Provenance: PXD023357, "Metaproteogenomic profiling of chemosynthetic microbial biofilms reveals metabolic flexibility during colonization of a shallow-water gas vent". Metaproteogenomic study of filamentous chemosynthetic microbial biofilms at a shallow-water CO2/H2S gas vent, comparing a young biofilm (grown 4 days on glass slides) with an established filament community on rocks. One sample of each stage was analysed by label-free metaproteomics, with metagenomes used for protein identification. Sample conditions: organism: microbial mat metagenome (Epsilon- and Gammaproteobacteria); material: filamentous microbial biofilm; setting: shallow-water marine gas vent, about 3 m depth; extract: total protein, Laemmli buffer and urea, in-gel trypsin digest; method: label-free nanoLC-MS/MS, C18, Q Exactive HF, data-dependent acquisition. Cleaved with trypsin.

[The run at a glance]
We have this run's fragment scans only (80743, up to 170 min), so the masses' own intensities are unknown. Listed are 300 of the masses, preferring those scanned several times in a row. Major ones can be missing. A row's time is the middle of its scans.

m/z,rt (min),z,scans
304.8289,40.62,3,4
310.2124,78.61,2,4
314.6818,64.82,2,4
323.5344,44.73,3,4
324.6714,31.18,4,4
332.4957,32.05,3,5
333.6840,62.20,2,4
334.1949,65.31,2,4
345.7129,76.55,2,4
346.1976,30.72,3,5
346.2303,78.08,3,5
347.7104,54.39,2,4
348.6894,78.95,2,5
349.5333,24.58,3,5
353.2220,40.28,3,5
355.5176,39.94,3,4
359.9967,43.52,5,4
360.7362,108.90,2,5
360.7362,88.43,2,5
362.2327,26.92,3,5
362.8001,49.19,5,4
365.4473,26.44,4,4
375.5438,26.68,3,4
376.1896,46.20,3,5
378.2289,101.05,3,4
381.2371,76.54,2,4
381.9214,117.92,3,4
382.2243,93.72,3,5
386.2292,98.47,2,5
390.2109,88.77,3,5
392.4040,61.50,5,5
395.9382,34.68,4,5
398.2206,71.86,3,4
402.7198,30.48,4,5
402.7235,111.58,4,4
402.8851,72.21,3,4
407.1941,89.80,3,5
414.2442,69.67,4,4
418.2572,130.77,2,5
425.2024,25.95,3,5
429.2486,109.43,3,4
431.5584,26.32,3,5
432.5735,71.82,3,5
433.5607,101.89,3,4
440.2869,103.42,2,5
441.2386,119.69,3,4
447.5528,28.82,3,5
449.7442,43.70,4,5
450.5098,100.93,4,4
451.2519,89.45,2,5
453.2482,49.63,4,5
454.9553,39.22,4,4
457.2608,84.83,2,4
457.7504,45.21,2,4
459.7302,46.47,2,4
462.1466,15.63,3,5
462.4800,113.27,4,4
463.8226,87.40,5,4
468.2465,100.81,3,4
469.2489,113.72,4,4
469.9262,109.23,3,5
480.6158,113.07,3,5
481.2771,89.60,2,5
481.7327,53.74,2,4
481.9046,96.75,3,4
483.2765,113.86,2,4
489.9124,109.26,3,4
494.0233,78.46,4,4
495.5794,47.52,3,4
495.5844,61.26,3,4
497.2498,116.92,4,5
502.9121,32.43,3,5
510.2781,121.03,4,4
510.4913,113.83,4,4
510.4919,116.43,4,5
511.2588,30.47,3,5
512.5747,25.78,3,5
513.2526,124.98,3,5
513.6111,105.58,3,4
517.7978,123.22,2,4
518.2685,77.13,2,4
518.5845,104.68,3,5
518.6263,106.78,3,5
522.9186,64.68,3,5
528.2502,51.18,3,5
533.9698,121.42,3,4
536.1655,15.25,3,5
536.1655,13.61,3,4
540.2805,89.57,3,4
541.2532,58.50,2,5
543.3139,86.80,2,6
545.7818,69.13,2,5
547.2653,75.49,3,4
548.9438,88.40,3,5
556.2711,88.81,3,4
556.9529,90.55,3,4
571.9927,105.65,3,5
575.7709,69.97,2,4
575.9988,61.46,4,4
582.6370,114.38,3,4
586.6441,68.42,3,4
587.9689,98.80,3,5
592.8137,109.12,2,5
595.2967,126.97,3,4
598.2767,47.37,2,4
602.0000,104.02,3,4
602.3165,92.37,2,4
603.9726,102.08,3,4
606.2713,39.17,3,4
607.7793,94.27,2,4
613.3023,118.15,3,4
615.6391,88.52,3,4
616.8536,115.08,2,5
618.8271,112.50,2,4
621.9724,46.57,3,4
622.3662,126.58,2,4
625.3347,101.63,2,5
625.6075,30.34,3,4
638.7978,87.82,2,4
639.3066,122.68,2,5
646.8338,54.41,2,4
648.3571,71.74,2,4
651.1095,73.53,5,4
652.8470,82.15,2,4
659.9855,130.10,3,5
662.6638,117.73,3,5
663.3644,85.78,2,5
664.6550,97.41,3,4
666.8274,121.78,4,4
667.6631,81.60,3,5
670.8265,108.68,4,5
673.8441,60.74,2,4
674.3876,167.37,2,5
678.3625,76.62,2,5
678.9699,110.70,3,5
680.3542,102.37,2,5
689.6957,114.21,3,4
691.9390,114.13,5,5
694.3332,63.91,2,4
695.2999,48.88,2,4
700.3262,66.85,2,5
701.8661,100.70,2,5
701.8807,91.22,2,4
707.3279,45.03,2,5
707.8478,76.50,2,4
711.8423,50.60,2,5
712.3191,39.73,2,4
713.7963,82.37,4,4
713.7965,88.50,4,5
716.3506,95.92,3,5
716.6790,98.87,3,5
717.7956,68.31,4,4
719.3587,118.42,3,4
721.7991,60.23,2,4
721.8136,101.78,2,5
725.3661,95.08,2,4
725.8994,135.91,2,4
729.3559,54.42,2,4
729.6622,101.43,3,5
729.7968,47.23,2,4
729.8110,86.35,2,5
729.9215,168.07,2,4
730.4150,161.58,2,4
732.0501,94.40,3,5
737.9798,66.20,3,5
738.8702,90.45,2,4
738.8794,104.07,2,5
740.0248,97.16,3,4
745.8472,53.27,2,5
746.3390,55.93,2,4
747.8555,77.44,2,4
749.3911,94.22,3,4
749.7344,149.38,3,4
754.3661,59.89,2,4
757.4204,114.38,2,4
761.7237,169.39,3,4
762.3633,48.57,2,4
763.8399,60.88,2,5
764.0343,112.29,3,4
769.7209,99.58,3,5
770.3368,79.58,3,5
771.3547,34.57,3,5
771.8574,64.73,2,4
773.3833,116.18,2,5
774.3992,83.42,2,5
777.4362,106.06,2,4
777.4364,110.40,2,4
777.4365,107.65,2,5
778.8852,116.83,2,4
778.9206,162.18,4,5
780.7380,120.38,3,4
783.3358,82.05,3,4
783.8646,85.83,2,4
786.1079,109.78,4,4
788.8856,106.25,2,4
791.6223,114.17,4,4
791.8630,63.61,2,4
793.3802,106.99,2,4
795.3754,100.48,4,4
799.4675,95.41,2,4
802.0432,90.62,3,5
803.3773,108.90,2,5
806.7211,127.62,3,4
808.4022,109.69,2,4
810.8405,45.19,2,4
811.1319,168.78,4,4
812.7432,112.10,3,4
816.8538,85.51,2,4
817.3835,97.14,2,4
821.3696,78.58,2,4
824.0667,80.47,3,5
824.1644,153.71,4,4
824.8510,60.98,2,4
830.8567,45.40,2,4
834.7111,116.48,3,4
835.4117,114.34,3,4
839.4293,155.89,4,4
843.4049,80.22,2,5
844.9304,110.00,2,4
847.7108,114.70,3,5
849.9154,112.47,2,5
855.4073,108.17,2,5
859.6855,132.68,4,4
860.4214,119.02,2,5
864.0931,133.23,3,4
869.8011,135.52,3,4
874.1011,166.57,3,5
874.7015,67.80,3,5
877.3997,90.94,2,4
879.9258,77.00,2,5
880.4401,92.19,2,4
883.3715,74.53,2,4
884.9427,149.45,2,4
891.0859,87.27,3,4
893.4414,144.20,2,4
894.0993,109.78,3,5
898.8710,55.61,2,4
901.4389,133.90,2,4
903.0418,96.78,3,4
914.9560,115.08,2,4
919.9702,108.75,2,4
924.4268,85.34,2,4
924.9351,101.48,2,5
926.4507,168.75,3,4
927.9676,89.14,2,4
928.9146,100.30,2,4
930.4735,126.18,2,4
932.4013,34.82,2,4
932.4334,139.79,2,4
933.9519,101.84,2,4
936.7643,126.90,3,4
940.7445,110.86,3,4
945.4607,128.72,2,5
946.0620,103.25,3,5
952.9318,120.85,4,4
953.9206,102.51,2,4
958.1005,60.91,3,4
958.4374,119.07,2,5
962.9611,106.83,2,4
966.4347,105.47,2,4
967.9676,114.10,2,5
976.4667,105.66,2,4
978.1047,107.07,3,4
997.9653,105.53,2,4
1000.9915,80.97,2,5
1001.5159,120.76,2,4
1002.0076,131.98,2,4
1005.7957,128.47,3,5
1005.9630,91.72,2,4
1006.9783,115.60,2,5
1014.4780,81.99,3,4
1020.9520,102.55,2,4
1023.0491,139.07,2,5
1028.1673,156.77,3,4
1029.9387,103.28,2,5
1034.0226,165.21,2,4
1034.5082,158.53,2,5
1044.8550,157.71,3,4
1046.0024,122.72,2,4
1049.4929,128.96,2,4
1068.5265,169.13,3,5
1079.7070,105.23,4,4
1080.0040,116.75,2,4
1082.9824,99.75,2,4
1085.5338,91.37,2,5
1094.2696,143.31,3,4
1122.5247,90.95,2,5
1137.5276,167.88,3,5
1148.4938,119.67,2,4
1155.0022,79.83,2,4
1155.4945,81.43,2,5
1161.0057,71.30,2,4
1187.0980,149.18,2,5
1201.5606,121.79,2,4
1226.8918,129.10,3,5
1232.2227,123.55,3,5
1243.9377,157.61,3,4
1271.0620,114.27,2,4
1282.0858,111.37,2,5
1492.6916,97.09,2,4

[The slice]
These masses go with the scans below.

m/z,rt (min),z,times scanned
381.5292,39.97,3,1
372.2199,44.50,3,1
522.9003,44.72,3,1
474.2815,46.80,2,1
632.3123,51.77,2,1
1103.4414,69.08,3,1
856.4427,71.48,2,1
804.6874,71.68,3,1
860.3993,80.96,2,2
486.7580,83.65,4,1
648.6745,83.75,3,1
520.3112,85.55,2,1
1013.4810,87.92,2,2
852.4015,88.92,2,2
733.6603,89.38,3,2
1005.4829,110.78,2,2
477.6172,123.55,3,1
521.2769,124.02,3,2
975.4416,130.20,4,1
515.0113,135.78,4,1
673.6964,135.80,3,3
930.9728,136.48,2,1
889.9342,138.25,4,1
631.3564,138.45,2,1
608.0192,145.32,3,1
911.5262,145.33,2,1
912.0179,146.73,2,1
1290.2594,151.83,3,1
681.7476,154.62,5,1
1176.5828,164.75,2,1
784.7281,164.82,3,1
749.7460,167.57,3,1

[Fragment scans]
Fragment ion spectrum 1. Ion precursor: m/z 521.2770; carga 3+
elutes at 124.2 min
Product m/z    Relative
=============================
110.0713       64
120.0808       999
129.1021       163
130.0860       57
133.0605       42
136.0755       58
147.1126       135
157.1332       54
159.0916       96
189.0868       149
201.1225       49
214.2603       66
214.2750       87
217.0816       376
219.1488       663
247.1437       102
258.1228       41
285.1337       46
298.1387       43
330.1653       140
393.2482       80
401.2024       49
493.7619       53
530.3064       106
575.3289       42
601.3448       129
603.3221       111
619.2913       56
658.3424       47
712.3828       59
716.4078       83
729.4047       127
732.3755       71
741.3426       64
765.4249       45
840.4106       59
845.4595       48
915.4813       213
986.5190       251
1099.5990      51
Peptide: FVSEIAWQAHFVK (99%)
Peak labels: immonium H = 110.0713; immonium F = 120.0808; y1-H2O = 129.1021; y1-NH3 = 130.0860; y1 = 147.1126; immonium W = 159.0916; internal SE-CO = 189.0868; internal SE = 217.0816; a2 = 219.1488; b2 = 247.1437; internal AW = 258.1228; internal HF = 285.1337; internal SEI = 330.1653; y3 = 393.2482; internal SEIA = 401.2024; y8^2 = 493.7619; y4 = 530.3064; y5 = 601.3448; y11^2 = 658.3424; y6-NH3 = 712.3828; y6 = 729.4047; y7 = 915.4813; y8 = 986.5190; y9 = 1099.5990

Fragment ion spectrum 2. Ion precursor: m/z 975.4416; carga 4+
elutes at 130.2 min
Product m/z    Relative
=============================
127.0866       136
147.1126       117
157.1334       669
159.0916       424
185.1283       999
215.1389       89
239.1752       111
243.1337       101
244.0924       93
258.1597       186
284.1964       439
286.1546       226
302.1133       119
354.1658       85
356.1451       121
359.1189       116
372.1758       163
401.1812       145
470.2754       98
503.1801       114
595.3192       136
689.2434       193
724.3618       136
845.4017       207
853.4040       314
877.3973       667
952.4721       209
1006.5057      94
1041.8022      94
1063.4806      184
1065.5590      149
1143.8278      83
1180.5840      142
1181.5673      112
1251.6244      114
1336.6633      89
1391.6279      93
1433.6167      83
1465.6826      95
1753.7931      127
Peptide: AIVWDQDAAM(ox)GSNYHVEEIPEDMVEISET(fo)YREK (40%)
Peak labels: y1 = 147.1126; a2 = 157.1334; immonium W = 159.0916; b2 = 185.1283; internal EI-CO = 215.1389; internal EI = 243.1337; internal DQ = 244.0924; internal VW-CO = 258.1597; b3 = 284.1964; internal VW = 286.1546; internal WD = 302.1133; internal EEI-H2O = 354.1658; internal DQD = 359.1189; internal EEI = 372.1758; internal VWD = 401.1812; b4 = 470.2754; y4 = 595.3192; y5 = 724.3618; y6 = 853.4040; y14^2 = 877.3973; y29^3 = 1143.8278; y23^2 = 1391.6279; y14 = 1753.7931

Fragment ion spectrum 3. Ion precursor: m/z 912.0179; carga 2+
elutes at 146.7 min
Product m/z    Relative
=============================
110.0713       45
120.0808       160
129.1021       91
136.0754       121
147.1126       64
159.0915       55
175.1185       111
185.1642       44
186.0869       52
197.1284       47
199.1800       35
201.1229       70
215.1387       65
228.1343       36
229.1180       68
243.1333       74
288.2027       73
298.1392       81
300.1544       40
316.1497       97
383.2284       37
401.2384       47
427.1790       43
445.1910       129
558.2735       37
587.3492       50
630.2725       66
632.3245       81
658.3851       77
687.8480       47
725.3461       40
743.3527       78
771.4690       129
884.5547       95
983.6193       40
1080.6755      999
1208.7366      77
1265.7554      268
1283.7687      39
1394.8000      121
Peptide: IN(deam)SLEGQPVILAAVELR (95%)
Peak labels: y1 = 175.1185; internal GQ = 186.0869; internal PV = 197.1284; a2 = 201.1229; internal LE-CO = 215.1387; b2 = 229.1180; internal LE = 243.1333; y2 = 288.2027; b3-H2O = 298.1392; internal LEG = 300.1544; b3 = 316.1497; internal N(deam)SLE = 445.1910; b5 = 558.2735; y5 = 587.3492; y6 = 658.3851; b7-H2O = 725.3461; b7 = 743.3527; y7 = 771.4690; y8 = 884.5547; y9 = 983.6193; y10 = 1080.6755; y11 = 1208.7366; y12 = 1265.7554; y13 = 1394.8000

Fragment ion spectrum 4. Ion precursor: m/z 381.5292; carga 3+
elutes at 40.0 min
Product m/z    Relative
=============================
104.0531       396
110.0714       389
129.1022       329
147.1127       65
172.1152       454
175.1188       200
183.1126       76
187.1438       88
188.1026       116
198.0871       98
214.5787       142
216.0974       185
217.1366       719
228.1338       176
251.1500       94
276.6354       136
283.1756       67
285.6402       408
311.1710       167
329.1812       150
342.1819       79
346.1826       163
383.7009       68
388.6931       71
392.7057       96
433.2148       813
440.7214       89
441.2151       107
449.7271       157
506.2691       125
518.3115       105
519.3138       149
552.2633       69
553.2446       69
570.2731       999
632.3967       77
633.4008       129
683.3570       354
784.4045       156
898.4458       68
Peptide: MLNTLHSGNR (99%)
Peak labels: immonium M = 104.0531; immonium H = 110.0714; y1 = 175.1188; internal NT-CO = 188.1026; internal NT-H2O = 198.0871; internal NT = 216.0974; a2 = 217.1366; internal LN = 228.1338; internal LH = 251.1500; y5-H2O^2 = 276.6354; y5^2 = 285.6402; internal LNT-H2O = 311.1710; internal LNT = 329.1812; y6^2 = 342.1819; y3 = 346.1826; y7-H2O^2 = 383.7009; y7^2 = 392.7057; y4 = 433.2148; y8-H2O^2 = 440.7214; y8-NH3^2 = 441.2151; y8^2 = 449.7271; y9^2 = 506.2691; y5-H2O = 552.2633; y5-NH3 = 553.2446; y5 = 570.2731; y6 = 683.3570; y7 = 784.4045; y8 = 898.4458

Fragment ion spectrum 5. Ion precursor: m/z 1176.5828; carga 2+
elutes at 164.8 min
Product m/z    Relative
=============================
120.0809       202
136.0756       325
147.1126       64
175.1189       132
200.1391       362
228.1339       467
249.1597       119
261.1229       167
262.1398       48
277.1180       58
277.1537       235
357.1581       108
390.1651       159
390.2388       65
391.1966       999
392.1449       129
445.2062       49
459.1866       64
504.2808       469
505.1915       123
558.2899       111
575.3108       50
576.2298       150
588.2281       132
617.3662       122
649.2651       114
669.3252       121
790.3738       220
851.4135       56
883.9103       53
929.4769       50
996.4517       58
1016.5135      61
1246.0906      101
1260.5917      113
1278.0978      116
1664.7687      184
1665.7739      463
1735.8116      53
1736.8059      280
Peptide: NIYLIAPMQYESFIYLMDK (99%)
Peak labels: immonium F = 120.0809; immonium Y = 136.0756; y1 = 147.1126; a2 = 200.1391; b2 = 228.1339; internal IY-CO = 249.1597; y2 = 262.1398; internal IY = 277.1537; internal PMQ = 357.1581; internal IYL = 390.2388; b3 = 391.1966; b4 = 504.2808; b5 = 617.3662; internal PMQYE = 649.2651; y5 = 669.3252; y7 = 929.4769; y8 = 1016.5135; y13 = 1664.7687; y14 = 1735.8116

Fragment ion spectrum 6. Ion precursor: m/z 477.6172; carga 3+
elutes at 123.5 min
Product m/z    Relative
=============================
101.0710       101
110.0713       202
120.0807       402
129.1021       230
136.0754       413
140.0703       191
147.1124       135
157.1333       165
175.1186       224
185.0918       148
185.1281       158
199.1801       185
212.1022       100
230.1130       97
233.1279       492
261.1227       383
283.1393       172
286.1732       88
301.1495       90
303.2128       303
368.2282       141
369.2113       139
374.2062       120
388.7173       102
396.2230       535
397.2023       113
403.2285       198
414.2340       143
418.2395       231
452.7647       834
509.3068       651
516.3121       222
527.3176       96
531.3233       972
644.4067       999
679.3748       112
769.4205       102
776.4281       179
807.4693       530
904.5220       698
Peptide: no peptide assigned

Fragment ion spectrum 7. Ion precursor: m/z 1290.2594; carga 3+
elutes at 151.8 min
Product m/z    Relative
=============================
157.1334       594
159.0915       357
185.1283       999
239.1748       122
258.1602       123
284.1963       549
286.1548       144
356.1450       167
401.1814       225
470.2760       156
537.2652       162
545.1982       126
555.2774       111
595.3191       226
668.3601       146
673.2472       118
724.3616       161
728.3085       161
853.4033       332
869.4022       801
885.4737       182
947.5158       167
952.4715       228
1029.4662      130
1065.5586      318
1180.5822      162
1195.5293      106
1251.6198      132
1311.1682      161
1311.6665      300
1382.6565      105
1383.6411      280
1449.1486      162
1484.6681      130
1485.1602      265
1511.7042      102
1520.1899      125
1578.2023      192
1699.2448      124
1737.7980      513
Peptide: no reliable match

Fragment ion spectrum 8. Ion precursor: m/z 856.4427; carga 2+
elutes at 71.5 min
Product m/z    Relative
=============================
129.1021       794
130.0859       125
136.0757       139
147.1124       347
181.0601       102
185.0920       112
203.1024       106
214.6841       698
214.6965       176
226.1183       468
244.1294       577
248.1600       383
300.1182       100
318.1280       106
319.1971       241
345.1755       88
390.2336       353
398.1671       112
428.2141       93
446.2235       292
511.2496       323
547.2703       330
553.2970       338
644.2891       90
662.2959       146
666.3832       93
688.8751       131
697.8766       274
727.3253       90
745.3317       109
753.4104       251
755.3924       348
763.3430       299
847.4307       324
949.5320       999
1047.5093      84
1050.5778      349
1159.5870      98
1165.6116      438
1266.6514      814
Peptide: TTDKTDTPVSLYAATK (99%)
Peak labels: y1-H2O = 129.1021; y1-NH3 = 130.0859; immonium Y = 136.0757; y1 = 147.1124; b2-H2O = 185.0920; b2 = 203.1024; internal DK = 244.1294; y2 = 248.1600; b3-H2O = 300.1182; b3 = 318.1280; y3 = 319.1971; internal TDK = 345.1755; y4 = 390.2336; b4-H2O = 428.2141; b4 = 446.2235; b5 = 547.2703; y5 = 553.2970; b6-H2O = 644.2891; b6 = 662.2959; y6 = 666.3832; y13-H2O^2 = 688.8751; y13^2 = 697.8766; b7-H2O = 745.3317; y7 = 753.4104; y14^2 = 755.3924; b7 = 763.3430; parent-H2O^2 = 847.4307; y9 = 949.5320; y10 = 1050.5778; b11 = 1159.5870; y11 = 1165.6116; y12 = 1266.6514

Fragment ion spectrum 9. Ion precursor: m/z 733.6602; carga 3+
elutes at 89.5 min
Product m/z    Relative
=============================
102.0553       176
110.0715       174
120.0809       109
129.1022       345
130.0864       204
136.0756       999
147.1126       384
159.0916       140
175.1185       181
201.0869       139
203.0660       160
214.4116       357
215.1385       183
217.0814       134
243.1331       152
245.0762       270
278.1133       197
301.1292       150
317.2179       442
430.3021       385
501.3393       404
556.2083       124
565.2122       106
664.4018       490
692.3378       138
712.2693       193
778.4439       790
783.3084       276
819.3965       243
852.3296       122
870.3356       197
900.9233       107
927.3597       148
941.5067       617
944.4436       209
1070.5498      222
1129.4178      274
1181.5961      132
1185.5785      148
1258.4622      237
Peptide: IEGHC(cam)DASGSDEYNYALGLK (99%)
Peak labels: immonium E = 102.0553; immonium H = 110.0715; y1-H2O = 129.1022; y1-NH3 = 130.0864; immonium Y = 136.0756; y1 = 147.1126; internal SD = 203.0660; a2 = 215.1385; internal DE-CO = 217.0814; b2 = 243.1331; internal DE = 245.0762; internal YN = 278.1133; y3 = 317.2179; y4 = 430.3021; y5 = 501.3393; b11-H2O^2 = 556.2083; b11^2 = 565.2122; y6 = 664.4018; b6 = 712.2693; y7 = 778.4439; b7 = 783.3084; b8-H2O = 852.3296; b8 = 870.3356; b9 = 927.3597; y8 = 941.5067; y9 = 1070.5498; b11 = 1129.4178; y10 = 1185.5785; b12 = 1258.4622

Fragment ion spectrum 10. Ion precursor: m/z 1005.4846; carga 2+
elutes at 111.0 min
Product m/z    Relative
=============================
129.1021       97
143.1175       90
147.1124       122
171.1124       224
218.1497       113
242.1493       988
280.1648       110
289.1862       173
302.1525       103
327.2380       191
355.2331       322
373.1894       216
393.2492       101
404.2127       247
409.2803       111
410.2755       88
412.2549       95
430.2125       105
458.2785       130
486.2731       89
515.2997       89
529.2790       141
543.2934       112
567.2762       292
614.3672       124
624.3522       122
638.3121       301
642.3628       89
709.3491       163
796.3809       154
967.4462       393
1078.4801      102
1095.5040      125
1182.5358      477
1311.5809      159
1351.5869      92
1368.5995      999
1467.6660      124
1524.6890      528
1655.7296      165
Peptide: GLALMGVGESQGNSAAYDAAK (99%)
Peak labels: y1-H2O = 129.1021; a2 = 143.1175; y1 = 147.1124; b2 = 171.1124; y2 = 218.1497; b3 = 242.1493; y3 = 289.1862; internal LMG = 302.1525; a4 = 327.2380; b4 = 355.2331; internal ALMG = 373.1894; y4 = 404.2127; a5 = 458.2785; b5 = 486.2731; a6 = 515.2997; b6 = 543.2934; y5 = 567.2762; a7 = 614.3672; b7-H2O = 624.3522; y6 = 638.3121; b7 = 642.3628; y7 = 709.3491; y8 = 796.3809; y10 = 967.4462; y11-NH3 = 1078.4801; y11 = 1095.5040; y12 = 1182.5358; y13 = 1311.5809; y14 = 1368.5995; y15 = 1467.6660; y16 = 1524.6890; y17 = 1655.7296

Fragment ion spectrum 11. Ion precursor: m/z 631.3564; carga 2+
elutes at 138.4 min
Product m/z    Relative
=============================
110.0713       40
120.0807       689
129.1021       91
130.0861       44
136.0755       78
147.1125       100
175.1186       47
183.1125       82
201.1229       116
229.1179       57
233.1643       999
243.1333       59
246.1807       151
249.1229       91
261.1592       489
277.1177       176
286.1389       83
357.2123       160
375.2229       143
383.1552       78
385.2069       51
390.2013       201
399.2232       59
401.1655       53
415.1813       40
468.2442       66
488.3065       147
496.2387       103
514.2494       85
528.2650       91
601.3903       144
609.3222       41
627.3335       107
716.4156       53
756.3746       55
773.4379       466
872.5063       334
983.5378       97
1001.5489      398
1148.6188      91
Peptide: LFEVGDIIEVK (99%)
Peak labels: immonium F = 120.0807; y1-H2O = 129.1021; y1-NH3 = 130.0861; y1 = 147.1125; internal EV-CO = 201.1229; internal EV = 229.1179; a2 = 233.1643; internal IE = 243.1333; y2 = 246.1807; internal FE-CO = 249.1229; b2 = 261.1592; internal FE = 277.1177; internal EVG = 286.1389; y3-H2O = 357.2123; y3 = 375.2229; internal VGDI = 385.2069; b3 = 390.2013; internal GDII = 399.2232; internal EVGD = 401.1655; y4 = 488.3065; y5 = 601.3903; y6 = 716.4156; y7 = 773.4379; y8 = 872.5063; y9-H2O = 983.5378; y9 = 1001.5489; y10 = 1148.6188

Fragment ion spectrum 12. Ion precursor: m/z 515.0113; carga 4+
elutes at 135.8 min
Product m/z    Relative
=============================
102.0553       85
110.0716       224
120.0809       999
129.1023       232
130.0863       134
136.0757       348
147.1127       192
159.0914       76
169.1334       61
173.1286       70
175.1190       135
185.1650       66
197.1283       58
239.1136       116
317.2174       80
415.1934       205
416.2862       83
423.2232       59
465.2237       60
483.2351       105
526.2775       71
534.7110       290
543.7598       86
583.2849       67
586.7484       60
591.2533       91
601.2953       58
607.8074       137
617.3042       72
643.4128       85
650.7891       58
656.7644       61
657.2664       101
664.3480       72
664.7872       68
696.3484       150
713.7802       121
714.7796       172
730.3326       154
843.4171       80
Peptide: REEVSEIYAGEIGAVVGLK with a calcium ion in place of two protons (+37.947 Da); the site is not settled (90%)
Peak labels: immonium E = 102.0553; y1-H2O = 129.1023; y1-NH3 = 130.0863; immonium Y = 136.0757; y1 = 147.1127; y3 = 317.2174; b3 = 415.1934; y4 = 416.2862; y11^2 = 526.2775; b5-H2O = 583.2849; b5 = 601.2953; y12^2 = 607.8074; y7 = 643.4128; y13^2 = 664.3480; b6 = 730.3326; b7 = 843.4171

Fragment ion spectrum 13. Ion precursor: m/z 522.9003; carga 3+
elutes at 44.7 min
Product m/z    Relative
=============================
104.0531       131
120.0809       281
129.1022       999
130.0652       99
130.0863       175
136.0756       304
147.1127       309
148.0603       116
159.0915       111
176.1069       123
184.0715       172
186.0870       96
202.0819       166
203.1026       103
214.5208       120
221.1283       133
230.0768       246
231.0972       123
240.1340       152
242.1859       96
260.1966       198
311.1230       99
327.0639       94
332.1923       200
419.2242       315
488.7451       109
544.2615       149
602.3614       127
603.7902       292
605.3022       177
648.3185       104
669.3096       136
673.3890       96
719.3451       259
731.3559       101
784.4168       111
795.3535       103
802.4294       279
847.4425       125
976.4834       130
Peptide: N(deam)QMTDEKNWSGQK (70%) / NQ(deam)MTDEKNWSGQK (20%)
Peak labels (first sequence): immonium M = 104.0531; y1-H2O = 129.1022; y1-NH3 = 130.0863; y1 = 147.1127; immonium W = 159.0915; y3 = 332.1923; y4 = 419.2242; y8^2 = 488.7451; y5 = 605.3022; y6 = 719.3451; y7 = 847.4425; y8 = 976.4834

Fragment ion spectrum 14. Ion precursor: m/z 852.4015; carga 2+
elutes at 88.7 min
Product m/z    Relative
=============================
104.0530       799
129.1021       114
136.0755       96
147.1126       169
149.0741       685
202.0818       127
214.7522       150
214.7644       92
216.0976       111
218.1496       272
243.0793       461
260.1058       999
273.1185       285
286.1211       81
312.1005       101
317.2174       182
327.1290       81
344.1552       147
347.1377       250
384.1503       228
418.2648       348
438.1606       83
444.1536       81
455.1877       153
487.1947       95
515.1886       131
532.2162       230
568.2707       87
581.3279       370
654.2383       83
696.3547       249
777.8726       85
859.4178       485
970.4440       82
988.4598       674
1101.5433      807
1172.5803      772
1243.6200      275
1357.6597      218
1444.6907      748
Peptide: MQSNAALEYDYTVAK (99%)
Peak labels: immonium M = 104.0530; y1-H2O = 129.1021; immonium Y = 136.0755; y1 = 147.1126; internal SN = 202.0818; internal QS = 216.0976; y2 = 218.1496; b2-NH3 = 243.0793; b2 = 260.1058; internal SNA = 273.1185; y3 = 317.2174; internal SNAA = 344.1552; b3 = 347.1377; y4 = 418.2648; b4-NH3 = 444.1536; b5-NH3 = 515.1886; b5 = 532.2162; y5 = 581.3279; y6 = 696.3547; y14-H2O^2 = 777.8726; y7 = 859.4178; y8-H2O = 970.4440; y8 = 988.4598; y9 = 1101.5433; y10 = 1172.5803; y11 = 1243.6200; y12 = 1357.6597; y13 = 1444.6907

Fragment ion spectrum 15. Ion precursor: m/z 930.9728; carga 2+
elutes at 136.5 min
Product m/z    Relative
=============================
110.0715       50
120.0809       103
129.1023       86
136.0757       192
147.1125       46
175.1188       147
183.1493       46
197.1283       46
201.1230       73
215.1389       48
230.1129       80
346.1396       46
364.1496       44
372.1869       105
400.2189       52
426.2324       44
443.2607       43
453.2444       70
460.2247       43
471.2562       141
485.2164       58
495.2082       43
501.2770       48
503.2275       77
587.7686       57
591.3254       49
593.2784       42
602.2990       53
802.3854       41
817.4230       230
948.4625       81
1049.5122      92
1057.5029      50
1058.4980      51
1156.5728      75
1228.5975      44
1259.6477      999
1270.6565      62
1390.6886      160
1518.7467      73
Peptide: AAVTGAMPLTMPESVMVR (99%)
Peak labels: y1 = 175.1188; internal LT-H2O = 197.1283; internal VT = 201.1230; internal LT = 215.1389; internal TGA = 230.1129; b5 = 400.2189; a6 = 443.2607; b6-H2O = 453.2444; b6 = 471.2562; y5 = 591.3254; b7 = 602.2990; y7 = 817.4230; y8 = 948.4625; y9 = 1049.5122; y11 = 1259.6477; y12 = 1390.6886; y14 = 1518.7467

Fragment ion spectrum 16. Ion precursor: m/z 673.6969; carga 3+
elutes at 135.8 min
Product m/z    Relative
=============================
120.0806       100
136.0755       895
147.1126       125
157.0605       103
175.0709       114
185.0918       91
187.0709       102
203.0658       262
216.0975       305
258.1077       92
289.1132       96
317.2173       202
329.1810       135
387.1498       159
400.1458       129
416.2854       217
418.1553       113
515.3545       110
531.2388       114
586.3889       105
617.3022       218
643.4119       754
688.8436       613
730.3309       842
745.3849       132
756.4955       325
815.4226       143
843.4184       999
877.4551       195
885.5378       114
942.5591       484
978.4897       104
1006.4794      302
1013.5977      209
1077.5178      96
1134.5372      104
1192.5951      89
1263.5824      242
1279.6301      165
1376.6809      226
Compared with scan 12, the neutral mass is about 37.95 Da lighter. Recurring here: that scan's b6, b7, y1, y3, y4 and y7.
Peptide: REEVSEIYAGEIGAVVGLK (99%)
Peak labels: immonium Y = 136.0755; y1 = 147.1126; internal GE = 187.0709; internal AGE = 258.1077; y3 = 317.2173; y4 = 416.2854; y5 = 515.3545; y6 = 586.3889; y7 = 643.4119; b6 = 730.3309; y8 = 756.4955; a7 = 815.4226; b7 = 843.4184; y9 = 885.5378; y10 = 942.5591; a8 = 978.4897; b8 = 1006.4794; y11 = 1013.5977; b9 = 1077.5178; b10 = 1134.5372; b11 = 1263.5824

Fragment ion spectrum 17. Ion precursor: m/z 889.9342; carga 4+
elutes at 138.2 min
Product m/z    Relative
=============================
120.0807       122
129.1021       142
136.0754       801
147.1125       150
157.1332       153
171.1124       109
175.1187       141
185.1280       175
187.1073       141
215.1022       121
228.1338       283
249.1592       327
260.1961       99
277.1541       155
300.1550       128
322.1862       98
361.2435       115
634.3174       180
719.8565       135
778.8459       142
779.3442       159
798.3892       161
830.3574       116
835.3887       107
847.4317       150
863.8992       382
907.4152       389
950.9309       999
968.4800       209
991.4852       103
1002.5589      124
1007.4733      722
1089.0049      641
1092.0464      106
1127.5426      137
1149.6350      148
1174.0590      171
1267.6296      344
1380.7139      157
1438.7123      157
Peptide: IYPHLNTELEGLYLSSGIYC(cam)TQNEPEGFRR (90%)
Peak labels: immonium F = 120.0807; immonium Y = 136.0754; internal GL = 171.1124; y1 = 175.1187; internal LN = 228.1338; a2 = 249.1592; b2 = 277.1541; internal LEG = 300.1550; b11^2 = 634.3174; y12^2 = 778.8459; y12^2 13C = 779.3442; y13^2 = 835.3887; y14^2 = 863.8992; y15^2 = 907.4152; y16^2 = 950.9309; b8 = 968.4800; y17^2 = 1007.4733; y18^2 = 1089.0049; y20^2 = 1174.0590; b11 = 1267.6296; b12 = 1380.7139

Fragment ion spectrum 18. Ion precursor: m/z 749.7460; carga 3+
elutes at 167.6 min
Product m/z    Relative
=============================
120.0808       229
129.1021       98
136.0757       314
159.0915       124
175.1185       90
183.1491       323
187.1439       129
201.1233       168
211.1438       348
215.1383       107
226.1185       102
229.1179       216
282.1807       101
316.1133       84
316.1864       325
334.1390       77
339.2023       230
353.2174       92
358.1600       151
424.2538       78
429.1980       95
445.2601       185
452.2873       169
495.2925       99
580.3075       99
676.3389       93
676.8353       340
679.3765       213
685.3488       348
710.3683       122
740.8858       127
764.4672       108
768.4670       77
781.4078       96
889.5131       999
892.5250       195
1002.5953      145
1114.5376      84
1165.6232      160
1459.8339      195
Peptide: IDEAPALATYSLLPIVNAFTK (90%)
Peak labels: immonium F = 120.0808; y1-H2O = 129.1021; immonium Y = 136.0757; internal LP-CO = 183.1491; a2 = 201.1233; internal LP = 211.1438; b2 = 229.1179; internal PAL = 282.1807; internal DEA = 316.1133; internal APAL = 353.2174; b3 = 358.1600; internal PIVN = 424.2538; b4 = 429.1980; y8^2 = 445.2601; internal PIVNA = 495.2925; y5 = 580.3075; y6 = 679.3765; b7 = 710.3683; b8 = 781.4078; y8 = 889.5131; y9 = 1002.5953; b11-H2O = 1114.5376

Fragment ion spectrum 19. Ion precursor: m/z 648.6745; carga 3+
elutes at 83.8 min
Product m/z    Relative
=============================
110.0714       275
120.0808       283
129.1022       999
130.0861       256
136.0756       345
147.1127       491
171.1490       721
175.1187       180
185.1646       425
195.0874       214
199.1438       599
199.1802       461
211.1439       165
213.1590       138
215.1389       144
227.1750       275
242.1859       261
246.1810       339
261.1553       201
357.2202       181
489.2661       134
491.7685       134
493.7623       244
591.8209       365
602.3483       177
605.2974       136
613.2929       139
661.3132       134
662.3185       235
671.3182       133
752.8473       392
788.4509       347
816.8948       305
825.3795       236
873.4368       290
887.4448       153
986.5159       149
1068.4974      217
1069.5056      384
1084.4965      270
Peptide: VVLKYDEN(deam)GHSVINEVK (50%) / VVIKYDEN(deam)GHSVINEVK (50%)
I/L variants: identical fragment masses.
Peak labels (first sequence): immonium H = 110.0714; y1-H2O = 129.1022; y1-NH3 = 130.0861; immonium Y = 136.0756; y1 = 147.1127; a2 = 171.1490; internal VL-CO = 185.1646; internal GH = 195.0874; b2 = 199.1438; internal VL = 213.1590; internal LK = 242.1859; y2 = 246.1810; y4 = 489.2661; y9^2 = 491.7685; y5 = 602.3483; b11-H2O^2 = 613.2929; y12^2 = 671.3182; y13^2 = 752.8473; y7 = 788.4509; y14^2 = 816.8948; y15^2 = 873.4368

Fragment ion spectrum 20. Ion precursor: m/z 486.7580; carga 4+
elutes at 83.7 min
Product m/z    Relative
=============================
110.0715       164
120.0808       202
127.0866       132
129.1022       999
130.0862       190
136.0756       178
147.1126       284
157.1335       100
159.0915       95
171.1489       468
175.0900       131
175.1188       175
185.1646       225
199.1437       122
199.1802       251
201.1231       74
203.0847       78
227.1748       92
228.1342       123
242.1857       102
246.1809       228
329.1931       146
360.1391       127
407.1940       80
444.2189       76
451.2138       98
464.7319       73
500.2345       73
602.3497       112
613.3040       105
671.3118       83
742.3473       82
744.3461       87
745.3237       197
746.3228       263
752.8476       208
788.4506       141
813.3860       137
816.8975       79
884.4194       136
Peptide: VVLKYDEN(deam)GHSVINEVK (45%) / VVIKYDEN(deam)GHSVINEVK (45%)
I/L variants: identical fragment masses.
Peak labels (first sequence): immonium H = 110.0715; y1-H2O = 129.1022; y1-NH3 = 130.0862; immonium Y = 136.0756; y1 = 147.1126; a2 = 171.1489; b2 = 199.1437; y2 = 246.1809; internal KYD = 407.1940; y5 = 602.3497; y12^2 = 671.3118; y13^2 = 752.8476; y7 = 788.4506; y14^2 = 816.8975

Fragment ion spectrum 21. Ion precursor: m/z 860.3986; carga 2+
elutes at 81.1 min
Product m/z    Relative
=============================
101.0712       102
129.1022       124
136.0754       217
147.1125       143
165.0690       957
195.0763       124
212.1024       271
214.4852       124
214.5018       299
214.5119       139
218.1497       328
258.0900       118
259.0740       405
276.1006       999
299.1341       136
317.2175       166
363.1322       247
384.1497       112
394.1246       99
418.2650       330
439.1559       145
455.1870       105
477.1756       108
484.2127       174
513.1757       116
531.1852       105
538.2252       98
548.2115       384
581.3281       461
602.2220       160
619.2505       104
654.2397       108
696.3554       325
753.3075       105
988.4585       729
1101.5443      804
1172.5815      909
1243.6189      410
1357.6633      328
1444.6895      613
Against scan 14, the neutral mass is about 15.99 Da heavier. Recurring here: scan 14's y5, y6, y8, y9, y10, y11, y12 and y13. Moved by the same mass: that scan's b2 to 276.1006, b3 to 363.1322, b5 to 548.2115.
Peptide: M(ox)QSNAALEYDYTVAK (99%)
Peak labels: immonium Q = 101.0712; y1-H2O = 129.1022; immonium Y = 136.0754; y1 = 147.1125; b2-CH4SO = 212.1024; y2 = 218.1497; b2-H2O = 258.0900; b2-NH3 = 259.0740; b2 = 276.1006; b3-CH4SO = 299.1341; y3 = 317.2175; b3 = 363.1322; y4 = 418.2650; b4 = 477.1756; b5-CH4SO = 484.2127; b5-NH3 = 531.1852; b5 = 548.2115; y5 = 581.3281; b6-NH3 = 602.2220; b6 = 619.2505; y6 = 696.3554; y8 = 988.4585; y9 = 1101.5443; y10 = 1172.5815; y11 = 1243.6189; y12 = 1357.6633; y13 = 1444.6895

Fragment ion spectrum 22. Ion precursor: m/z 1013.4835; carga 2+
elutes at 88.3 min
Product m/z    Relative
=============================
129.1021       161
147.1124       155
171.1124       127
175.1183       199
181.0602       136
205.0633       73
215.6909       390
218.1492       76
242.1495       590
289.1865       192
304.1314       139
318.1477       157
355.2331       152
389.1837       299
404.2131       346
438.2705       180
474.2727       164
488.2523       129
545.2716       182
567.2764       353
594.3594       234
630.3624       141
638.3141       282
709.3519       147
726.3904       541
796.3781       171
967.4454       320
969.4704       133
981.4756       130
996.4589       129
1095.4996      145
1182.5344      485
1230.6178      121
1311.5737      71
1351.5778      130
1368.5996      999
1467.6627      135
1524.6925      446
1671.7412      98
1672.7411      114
Relative to scan 10, this peptide measures about 16.00 Da heavier. The peaks in common include scan 10's y8, y10, y11, y12, y13, y14, y15 and y16.
Peptide: GLALM(ox)GVGESQGNSAAYDAAK (99%)
Peak labels: y1-H2O = 129.1021; y1 = 147.1124; b2 = 171.1124; internal M(ox)G = 205.0633; y2 = 218.1492; b3 = 242.1495; y3 = 289.1865; internal M(ox)GV = 304.1314; internal LM(ox)G = 318.1477; b4 = 355.2331; internal ALM(ox)G = 389.1837; y4 = 404.2131; b5-CH4SO = 438.2705; y5 = 567.2764; b7-CH4SO = 594.3594; y6 = 638.3141; y7 = 709.3519; y8 = 796.3781; y10 = 967.4454; parent-CH4SO^2 = 981.4756; y11 = 1095.4996; y12 = 1182.5344; y13 = 1311.5737; y14-NH3 = 1351.5778; y14 = 1368.5996; y15 = 1467.6627; y16 = 1524.6925

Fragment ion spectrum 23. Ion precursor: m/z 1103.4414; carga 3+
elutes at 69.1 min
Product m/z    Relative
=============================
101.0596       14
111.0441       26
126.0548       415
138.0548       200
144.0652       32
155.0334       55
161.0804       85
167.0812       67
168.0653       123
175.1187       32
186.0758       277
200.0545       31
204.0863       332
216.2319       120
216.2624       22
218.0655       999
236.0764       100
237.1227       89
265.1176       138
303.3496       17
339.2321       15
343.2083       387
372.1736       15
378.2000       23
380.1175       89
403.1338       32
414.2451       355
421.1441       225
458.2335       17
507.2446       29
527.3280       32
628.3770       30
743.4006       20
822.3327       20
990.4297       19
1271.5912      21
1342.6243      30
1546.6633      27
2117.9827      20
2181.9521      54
Peptide: no confident match

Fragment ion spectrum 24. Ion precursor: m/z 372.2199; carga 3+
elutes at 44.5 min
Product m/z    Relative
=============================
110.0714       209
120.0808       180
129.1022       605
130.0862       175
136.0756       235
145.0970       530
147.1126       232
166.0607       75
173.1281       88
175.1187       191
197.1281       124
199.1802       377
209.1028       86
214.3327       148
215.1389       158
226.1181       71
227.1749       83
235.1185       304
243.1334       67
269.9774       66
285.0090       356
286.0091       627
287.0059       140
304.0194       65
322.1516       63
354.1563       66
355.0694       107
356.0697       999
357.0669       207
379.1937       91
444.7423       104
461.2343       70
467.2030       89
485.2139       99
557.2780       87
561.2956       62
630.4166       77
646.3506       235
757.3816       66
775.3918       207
Peptide: ILLEGKN(deam)QAK (75%) / ILLEGKNQ(deam)AK (25%)
The peaks do not settle the modification site.
Peak labels (first sequence): y1-H2O = 129.1022; y1-NH3 = 130.0862; y1 = 147.1126; a2 = 199.1802; b2 = 227.1749; y7-H2O^2 = 379.1937; y8^2 = 444.7423; y4 = 461.2343; y6 = 646.3506; y7-H2O = 757.3816; y7 = 775.3918

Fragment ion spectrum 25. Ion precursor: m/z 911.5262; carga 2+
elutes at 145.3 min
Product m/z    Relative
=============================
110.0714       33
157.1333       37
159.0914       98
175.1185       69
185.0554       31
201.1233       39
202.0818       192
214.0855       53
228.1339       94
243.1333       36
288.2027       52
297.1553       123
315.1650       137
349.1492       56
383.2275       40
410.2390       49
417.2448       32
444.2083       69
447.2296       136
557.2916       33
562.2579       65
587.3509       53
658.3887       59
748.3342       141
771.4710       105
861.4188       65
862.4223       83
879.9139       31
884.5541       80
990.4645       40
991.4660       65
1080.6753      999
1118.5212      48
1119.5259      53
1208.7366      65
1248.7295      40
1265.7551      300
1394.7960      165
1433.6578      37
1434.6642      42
Against scan 3, the neutral mass is about 0.98 Da lighter. The peaks in common include that scan's y5, y6, y7, y8, y10, y11, y12 and y13. Moved by the same mass: that scan's b2 to 228.1339, b3 to 315.1650, b5 to 557.2916.
Peptide: INSLEGQPVILAAVELR (99%)
Peak labels: y1 = 175.1185; internal SL = 201.1233; internal NS = 202.0818; b2 = 228.1339; internal LE = 243.1333; y2 = 288.2027; b3-H2O = 297.1553; b3 = 315.1650; b4-H2O = 410.2390; y3 = 417.2448; internal NSLE = 444.2083; b5 = 557.2916; y5 = 587.3509; y6 = 658.3887; y7 = 771.4710; y8 = 884.5541; y10 = 1080.6753; y11 = 1208.7366; y12-NH3 = 1248.7295; y12 = 1265.7551; y13 = 1394.7960

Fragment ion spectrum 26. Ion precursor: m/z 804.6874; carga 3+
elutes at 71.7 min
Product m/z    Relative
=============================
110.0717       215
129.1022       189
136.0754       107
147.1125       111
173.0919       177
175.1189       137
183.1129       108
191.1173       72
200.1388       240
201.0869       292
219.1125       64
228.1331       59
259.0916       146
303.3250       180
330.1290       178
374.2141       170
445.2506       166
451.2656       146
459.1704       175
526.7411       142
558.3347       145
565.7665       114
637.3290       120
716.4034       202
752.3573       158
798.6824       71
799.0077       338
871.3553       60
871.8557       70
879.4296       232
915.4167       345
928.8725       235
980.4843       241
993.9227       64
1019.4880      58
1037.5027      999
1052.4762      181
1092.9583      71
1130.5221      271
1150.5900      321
Peptide: no confident match

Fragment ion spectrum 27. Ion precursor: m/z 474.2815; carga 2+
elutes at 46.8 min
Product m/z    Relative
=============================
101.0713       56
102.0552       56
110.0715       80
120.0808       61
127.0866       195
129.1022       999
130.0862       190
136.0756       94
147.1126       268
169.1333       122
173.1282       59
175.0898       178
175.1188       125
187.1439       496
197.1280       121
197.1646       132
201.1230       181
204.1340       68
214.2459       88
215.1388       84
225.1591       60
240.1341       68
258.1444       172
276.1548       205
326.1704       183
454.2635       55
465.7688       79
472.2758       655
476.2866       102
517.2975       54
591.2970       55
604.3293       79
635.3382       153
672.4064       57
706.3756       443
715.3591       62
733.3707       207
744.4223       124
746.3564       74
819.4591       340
Peptide: KLAYPVEK (99%)
Peak labels: immonium E = 102.0552; y1-H2O = 129.1022; y1-NH3 = 130.0862; immonium Y = 136.0756; y1 = 147.1126; internal PV-CO = 169.1333; internal PV = 197.1280; b2-NH3 = 225.1591; y2-H2O = 258.1444; y2 = 276.1548; internal PVE = 326.1704; y4-H2O = 454.2635; parent-NH3^2 = 465.7688; y4 = 472.2758; b4 = 476.2866; y5 = 635.3382; b6 = 672.4064; y6 = 706.3756; y7 = 819.4591

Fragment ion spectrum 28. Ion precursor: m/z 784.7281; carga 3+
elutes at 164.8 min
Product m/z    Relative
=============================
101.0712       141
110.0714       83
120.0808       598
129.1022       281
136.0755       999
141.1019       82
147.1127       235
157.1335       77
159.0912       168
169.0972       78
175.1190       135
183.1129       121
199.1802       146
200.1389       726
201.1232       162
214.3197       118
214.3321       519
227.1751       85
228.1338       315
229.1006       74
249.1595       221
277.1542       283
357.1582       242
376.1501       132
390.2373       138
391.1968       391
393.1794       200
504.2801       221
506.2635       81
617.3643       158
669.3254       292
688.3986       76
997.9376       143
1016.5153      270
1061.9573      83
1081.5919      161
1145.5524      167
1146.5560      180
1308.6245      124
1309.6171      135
The same neutral mass as scan 5, at another charge and at about the same time. Recurring here: that scan's b2, b3, b4, b5, y1, y5 and y8.
Peptide: NIYLIAPMQYESFIYLMDK (99%)
Peak labels: immonium Q = 101.0712; immonium F = 120.0808; y1-H2O = 129.1022; immonium Y = 136.0755; internal AP-CO = 141.1019; y1 = 147.1127; internal AP = 169.0972; internal LI-CO = 199.1802; a2 = 200.1389; internal LI = 227.1751; b2 = 228.1338; internal PM = 229.1006; internal IY-CO = 249.1595; internal IY = 277.1542; internal PMQ = 357.1582; y3-NH3 = 376.1501; internal IYL = 390.2373; b3 = 391.1968; y3 = 393.1794; b4 = 504.2801; y4 = 506.2635; b5 = 617.3643; y5 = 669.3254; b6 = 688.3986; y8 = 1016.5153; y9 = 1145.5524; y9 13C = 1146.5560; y10 = 1308.6245; y10 13C = 1309.6171

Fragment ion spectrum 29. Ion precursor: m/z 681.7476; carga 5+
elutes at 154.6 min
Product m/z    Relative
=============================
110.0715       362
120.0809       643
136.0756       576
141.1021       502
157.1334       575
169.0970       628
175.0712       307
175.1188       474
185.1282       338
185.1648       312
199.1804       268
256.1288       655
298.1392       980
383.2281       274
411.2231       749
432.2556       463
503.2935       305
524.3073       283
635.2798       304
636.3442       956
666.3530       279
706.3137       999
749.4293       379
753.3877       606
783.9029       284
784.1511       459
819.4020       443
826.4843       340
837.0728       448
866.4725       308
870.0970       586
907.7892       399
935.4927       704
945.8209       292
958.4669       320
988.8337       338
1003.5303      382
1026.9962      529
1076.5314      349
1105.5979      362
Peptide: SSVPAEIIVDEIVHDEIFAEHAHISYAGVSR(me) (35%)
Peak labels: immonium H = 110.0715; immonium F = 120.0809; immonium Y = 136.0756; internal PA-CO = 141.1021; internal PA = 169.0970; b2 = 175.0712; b3-H2O = 256.1288; internal PAE = 298.1392; internal PAEI = 411.2231; y4 = 432.2556; y5 = 503.2935; internal PAEII = 524.3073; y6 = 666.3530; y7 = 753.3877; y22^3 = 837.0728; y8 = 866.4725; y23^3 = 870.0970; y24^3 = 907.7892; y17^2 = 958.4669; y9 = 1003.5303; y18^2 = 1026.9962; y19^2 = 1076.5314

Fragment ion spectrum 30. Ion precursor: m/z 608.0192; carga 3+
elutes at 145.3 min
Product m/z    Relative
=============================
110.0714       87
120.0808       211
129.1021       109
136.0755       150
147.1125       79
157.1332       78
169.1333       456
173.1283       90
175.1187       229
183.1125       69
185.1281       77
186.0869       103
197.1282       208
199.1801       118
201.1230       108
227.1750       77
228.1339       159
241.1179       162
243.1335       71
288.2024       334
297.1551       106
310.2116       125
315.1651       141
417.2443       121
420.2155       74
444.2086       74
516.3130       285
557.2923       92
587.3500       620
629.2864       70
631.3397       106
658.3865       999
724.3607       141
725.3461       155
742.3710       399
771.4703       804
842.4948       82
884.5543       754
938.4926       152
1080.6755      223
Same neutral mass as scan 25, at another charge and at about the same time. Recurring here: that scan's y1, y2, y3, y5, y6, y7, y8 and y10.
Peptide: INSLEGQPVILAAVELR (99%)
Peak labels: internal LA-CO = 157.1332; internal PV-CO = 169.1333; internal SL-CO = 173.1283; y1 = 175.1187; internal SL-H2O = 183.1125; internal LA = 185.1281; internal GQ = 186.0869; internal PV = 197.1282; internal IL-CO = 199.1801; internal SL = 201.1230; internal IL = 227.1750; b2 = 228.1339; internal LE = 243.1335; y2 = 288.2024; b3-H2O = 297.1551; internal PVI = 310.2116; b3 = 315.1651; y3 = 417.2443; internal NSLE = 444.2086; y4 = 516.3130; b5 = 557.2923; y5 = 587.3500; y6 = 658.3865; b7-H2O = 724.3607; b7-NH3 = 725.3461; b7 = 742.3710; y7 = 771.4703; y8 = 884.5543; b9 = 938.4926; y10 = 1080.6755

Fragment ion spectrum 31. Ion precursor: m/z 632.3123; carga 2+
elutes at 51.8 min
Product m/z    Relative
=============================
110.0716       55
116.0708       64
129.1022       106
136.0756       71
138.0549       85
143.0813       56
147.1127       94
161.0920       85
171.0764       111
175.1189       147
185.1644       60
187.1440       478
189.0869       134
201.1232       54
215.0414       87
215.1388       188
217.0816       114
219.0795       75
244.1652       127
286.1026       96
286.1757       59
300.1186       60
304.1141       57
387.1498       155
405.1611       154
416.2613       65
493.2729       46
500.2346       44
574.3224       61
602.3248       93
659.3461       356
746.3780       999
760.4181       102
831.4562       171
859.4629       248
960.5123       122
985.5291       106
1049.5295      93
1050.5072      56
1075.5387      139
Peptide: STDTLSGGELQR (99%)
Peak labels: a2 = 161.0920; b2-H2O = 171.0764; y1 = 175.1189; internal TL-CO = 187.1440; b2 = 189.0869; internal LS = 201.1232; internal TL = 215.1388; internal TD = 217.0816; b3-H2O = 286.1026; b3 = 304.1141; b4-H2O = 387.1498; b4 = 405.1611; y3 = 416.2613; b5-H2O = 500.2346; y5 = 602.3248; y6 = 659.3461; y7 = 746.3780; y8 = 859.4629; y9 = 960.5123; y10 = 1075.5387

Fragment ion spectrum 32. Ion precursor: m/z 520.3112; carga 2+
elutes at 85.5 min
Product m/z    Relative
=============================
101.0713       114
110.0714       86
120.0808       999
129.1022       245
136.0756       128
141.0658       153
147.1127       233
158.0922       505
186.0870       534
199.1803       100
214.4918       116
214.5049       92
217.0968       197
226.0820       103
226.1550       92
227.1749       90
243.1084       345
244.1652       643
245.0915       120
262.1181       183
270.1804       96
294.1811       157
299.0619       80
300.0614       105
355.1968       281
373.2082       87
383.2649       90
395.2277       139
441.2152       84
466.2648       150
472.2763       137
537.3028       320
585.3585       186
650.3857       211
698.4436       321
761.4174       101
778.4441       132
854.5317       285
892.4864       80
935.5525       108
Peptide: NAGVLLVEPK (99%)
Peak labels: y1-H2O = 129.1022; y1 = 147.1127; a2 = 158.0922; b2 = 186.0870; internal LL-CO = 199.1803; b3-NH3 = 226.0820; y2-H2O = 226.1550; internal LL = 227.1749; b3 = 243.1084; y2 = 244.1652; internal GVL = 270.1804; y3-H2O = 355.1968; y3 = 373.2082; internal GVLL = 383.2649; y4 = 472.2763; y5 = 585.3585; b7-NH3 = 650.3857; y6 = 698.4436; b8-H2O = 778.4441; y8 = 854.5317

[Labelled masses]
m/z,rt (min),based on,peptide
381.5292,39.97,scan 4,MLNTLHSGNR
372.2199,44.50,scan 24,ILLEGKN(deam)QAK (site uncertain)
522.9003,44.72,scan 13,N(deam)QMTDEKNWSGQK (uncertain)
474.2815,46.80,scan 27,KLAYPVEK
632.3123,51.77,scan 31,STDTLSGGELQR
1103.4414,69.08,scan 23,unassigned
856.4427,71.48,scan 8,TTDKTDTPVSLYAATK
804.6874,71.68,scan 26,unassigned
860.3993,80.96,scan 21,M(ox)QSNAALEYDYTVAK
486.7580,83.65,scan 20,VVLKYDEN(deam)GHSVINEVK (I or L uncertain)
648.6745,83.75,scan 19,VVLKYDEN(deam)GHSVINEVK (I or L uncertain)
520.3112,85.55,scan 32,NAGVLLVEPK
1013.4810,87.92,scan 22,GLALM(ox)GVGESQGNSAAYDAAK
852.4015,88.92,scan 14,MQSNAALEYDYTVAK
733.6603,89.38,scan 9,IEGHC(cam)DASGSDEYNYALGLK
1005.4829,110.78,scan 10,GLALMGVGESQGNSAAYDAAK
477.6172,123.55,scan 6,unassigned
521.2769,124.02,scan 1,FVSEIAWQAHFVK
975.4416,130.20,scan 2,AIVWDQDAAM(ox)GSNYHVEEIPEDMVEISET(fo)YREK (only a guess)
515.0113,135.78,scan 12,REEVSEIYAGEIGAVVGLK + a calcium ion in place of two protons (+37.947 Da) (site open)
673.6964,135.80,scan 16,REEVSEIYAGEIGAVVGLK
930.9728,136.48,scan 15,AAVTGAMPLTMPESVMVR
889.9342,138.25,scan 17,IYPHLNTELEGLYLSSGIYC(cam)TQNEPEGFRR
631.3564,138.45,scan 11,LFEVGDIIEVK
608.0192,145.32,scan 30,INSLEGQPVILAAVELR
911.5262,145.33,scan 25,INSLEGQPVILAAVELR
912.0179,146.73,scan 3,IN(deam)SLEGQPVILAAVELR
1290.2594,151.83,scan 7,unassigned
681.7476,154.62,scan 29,SSVPAEIIVDEIVHDEIFAEHAHISYAGVSR(me) (only a guess)
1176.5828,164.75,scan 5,NIYLIAPMQYESFIYLMDK
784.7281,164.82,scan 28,NIYLIAPMQYESFIYLMDK
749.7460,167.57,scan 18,IDEAPALATYSLLPIVNAFTK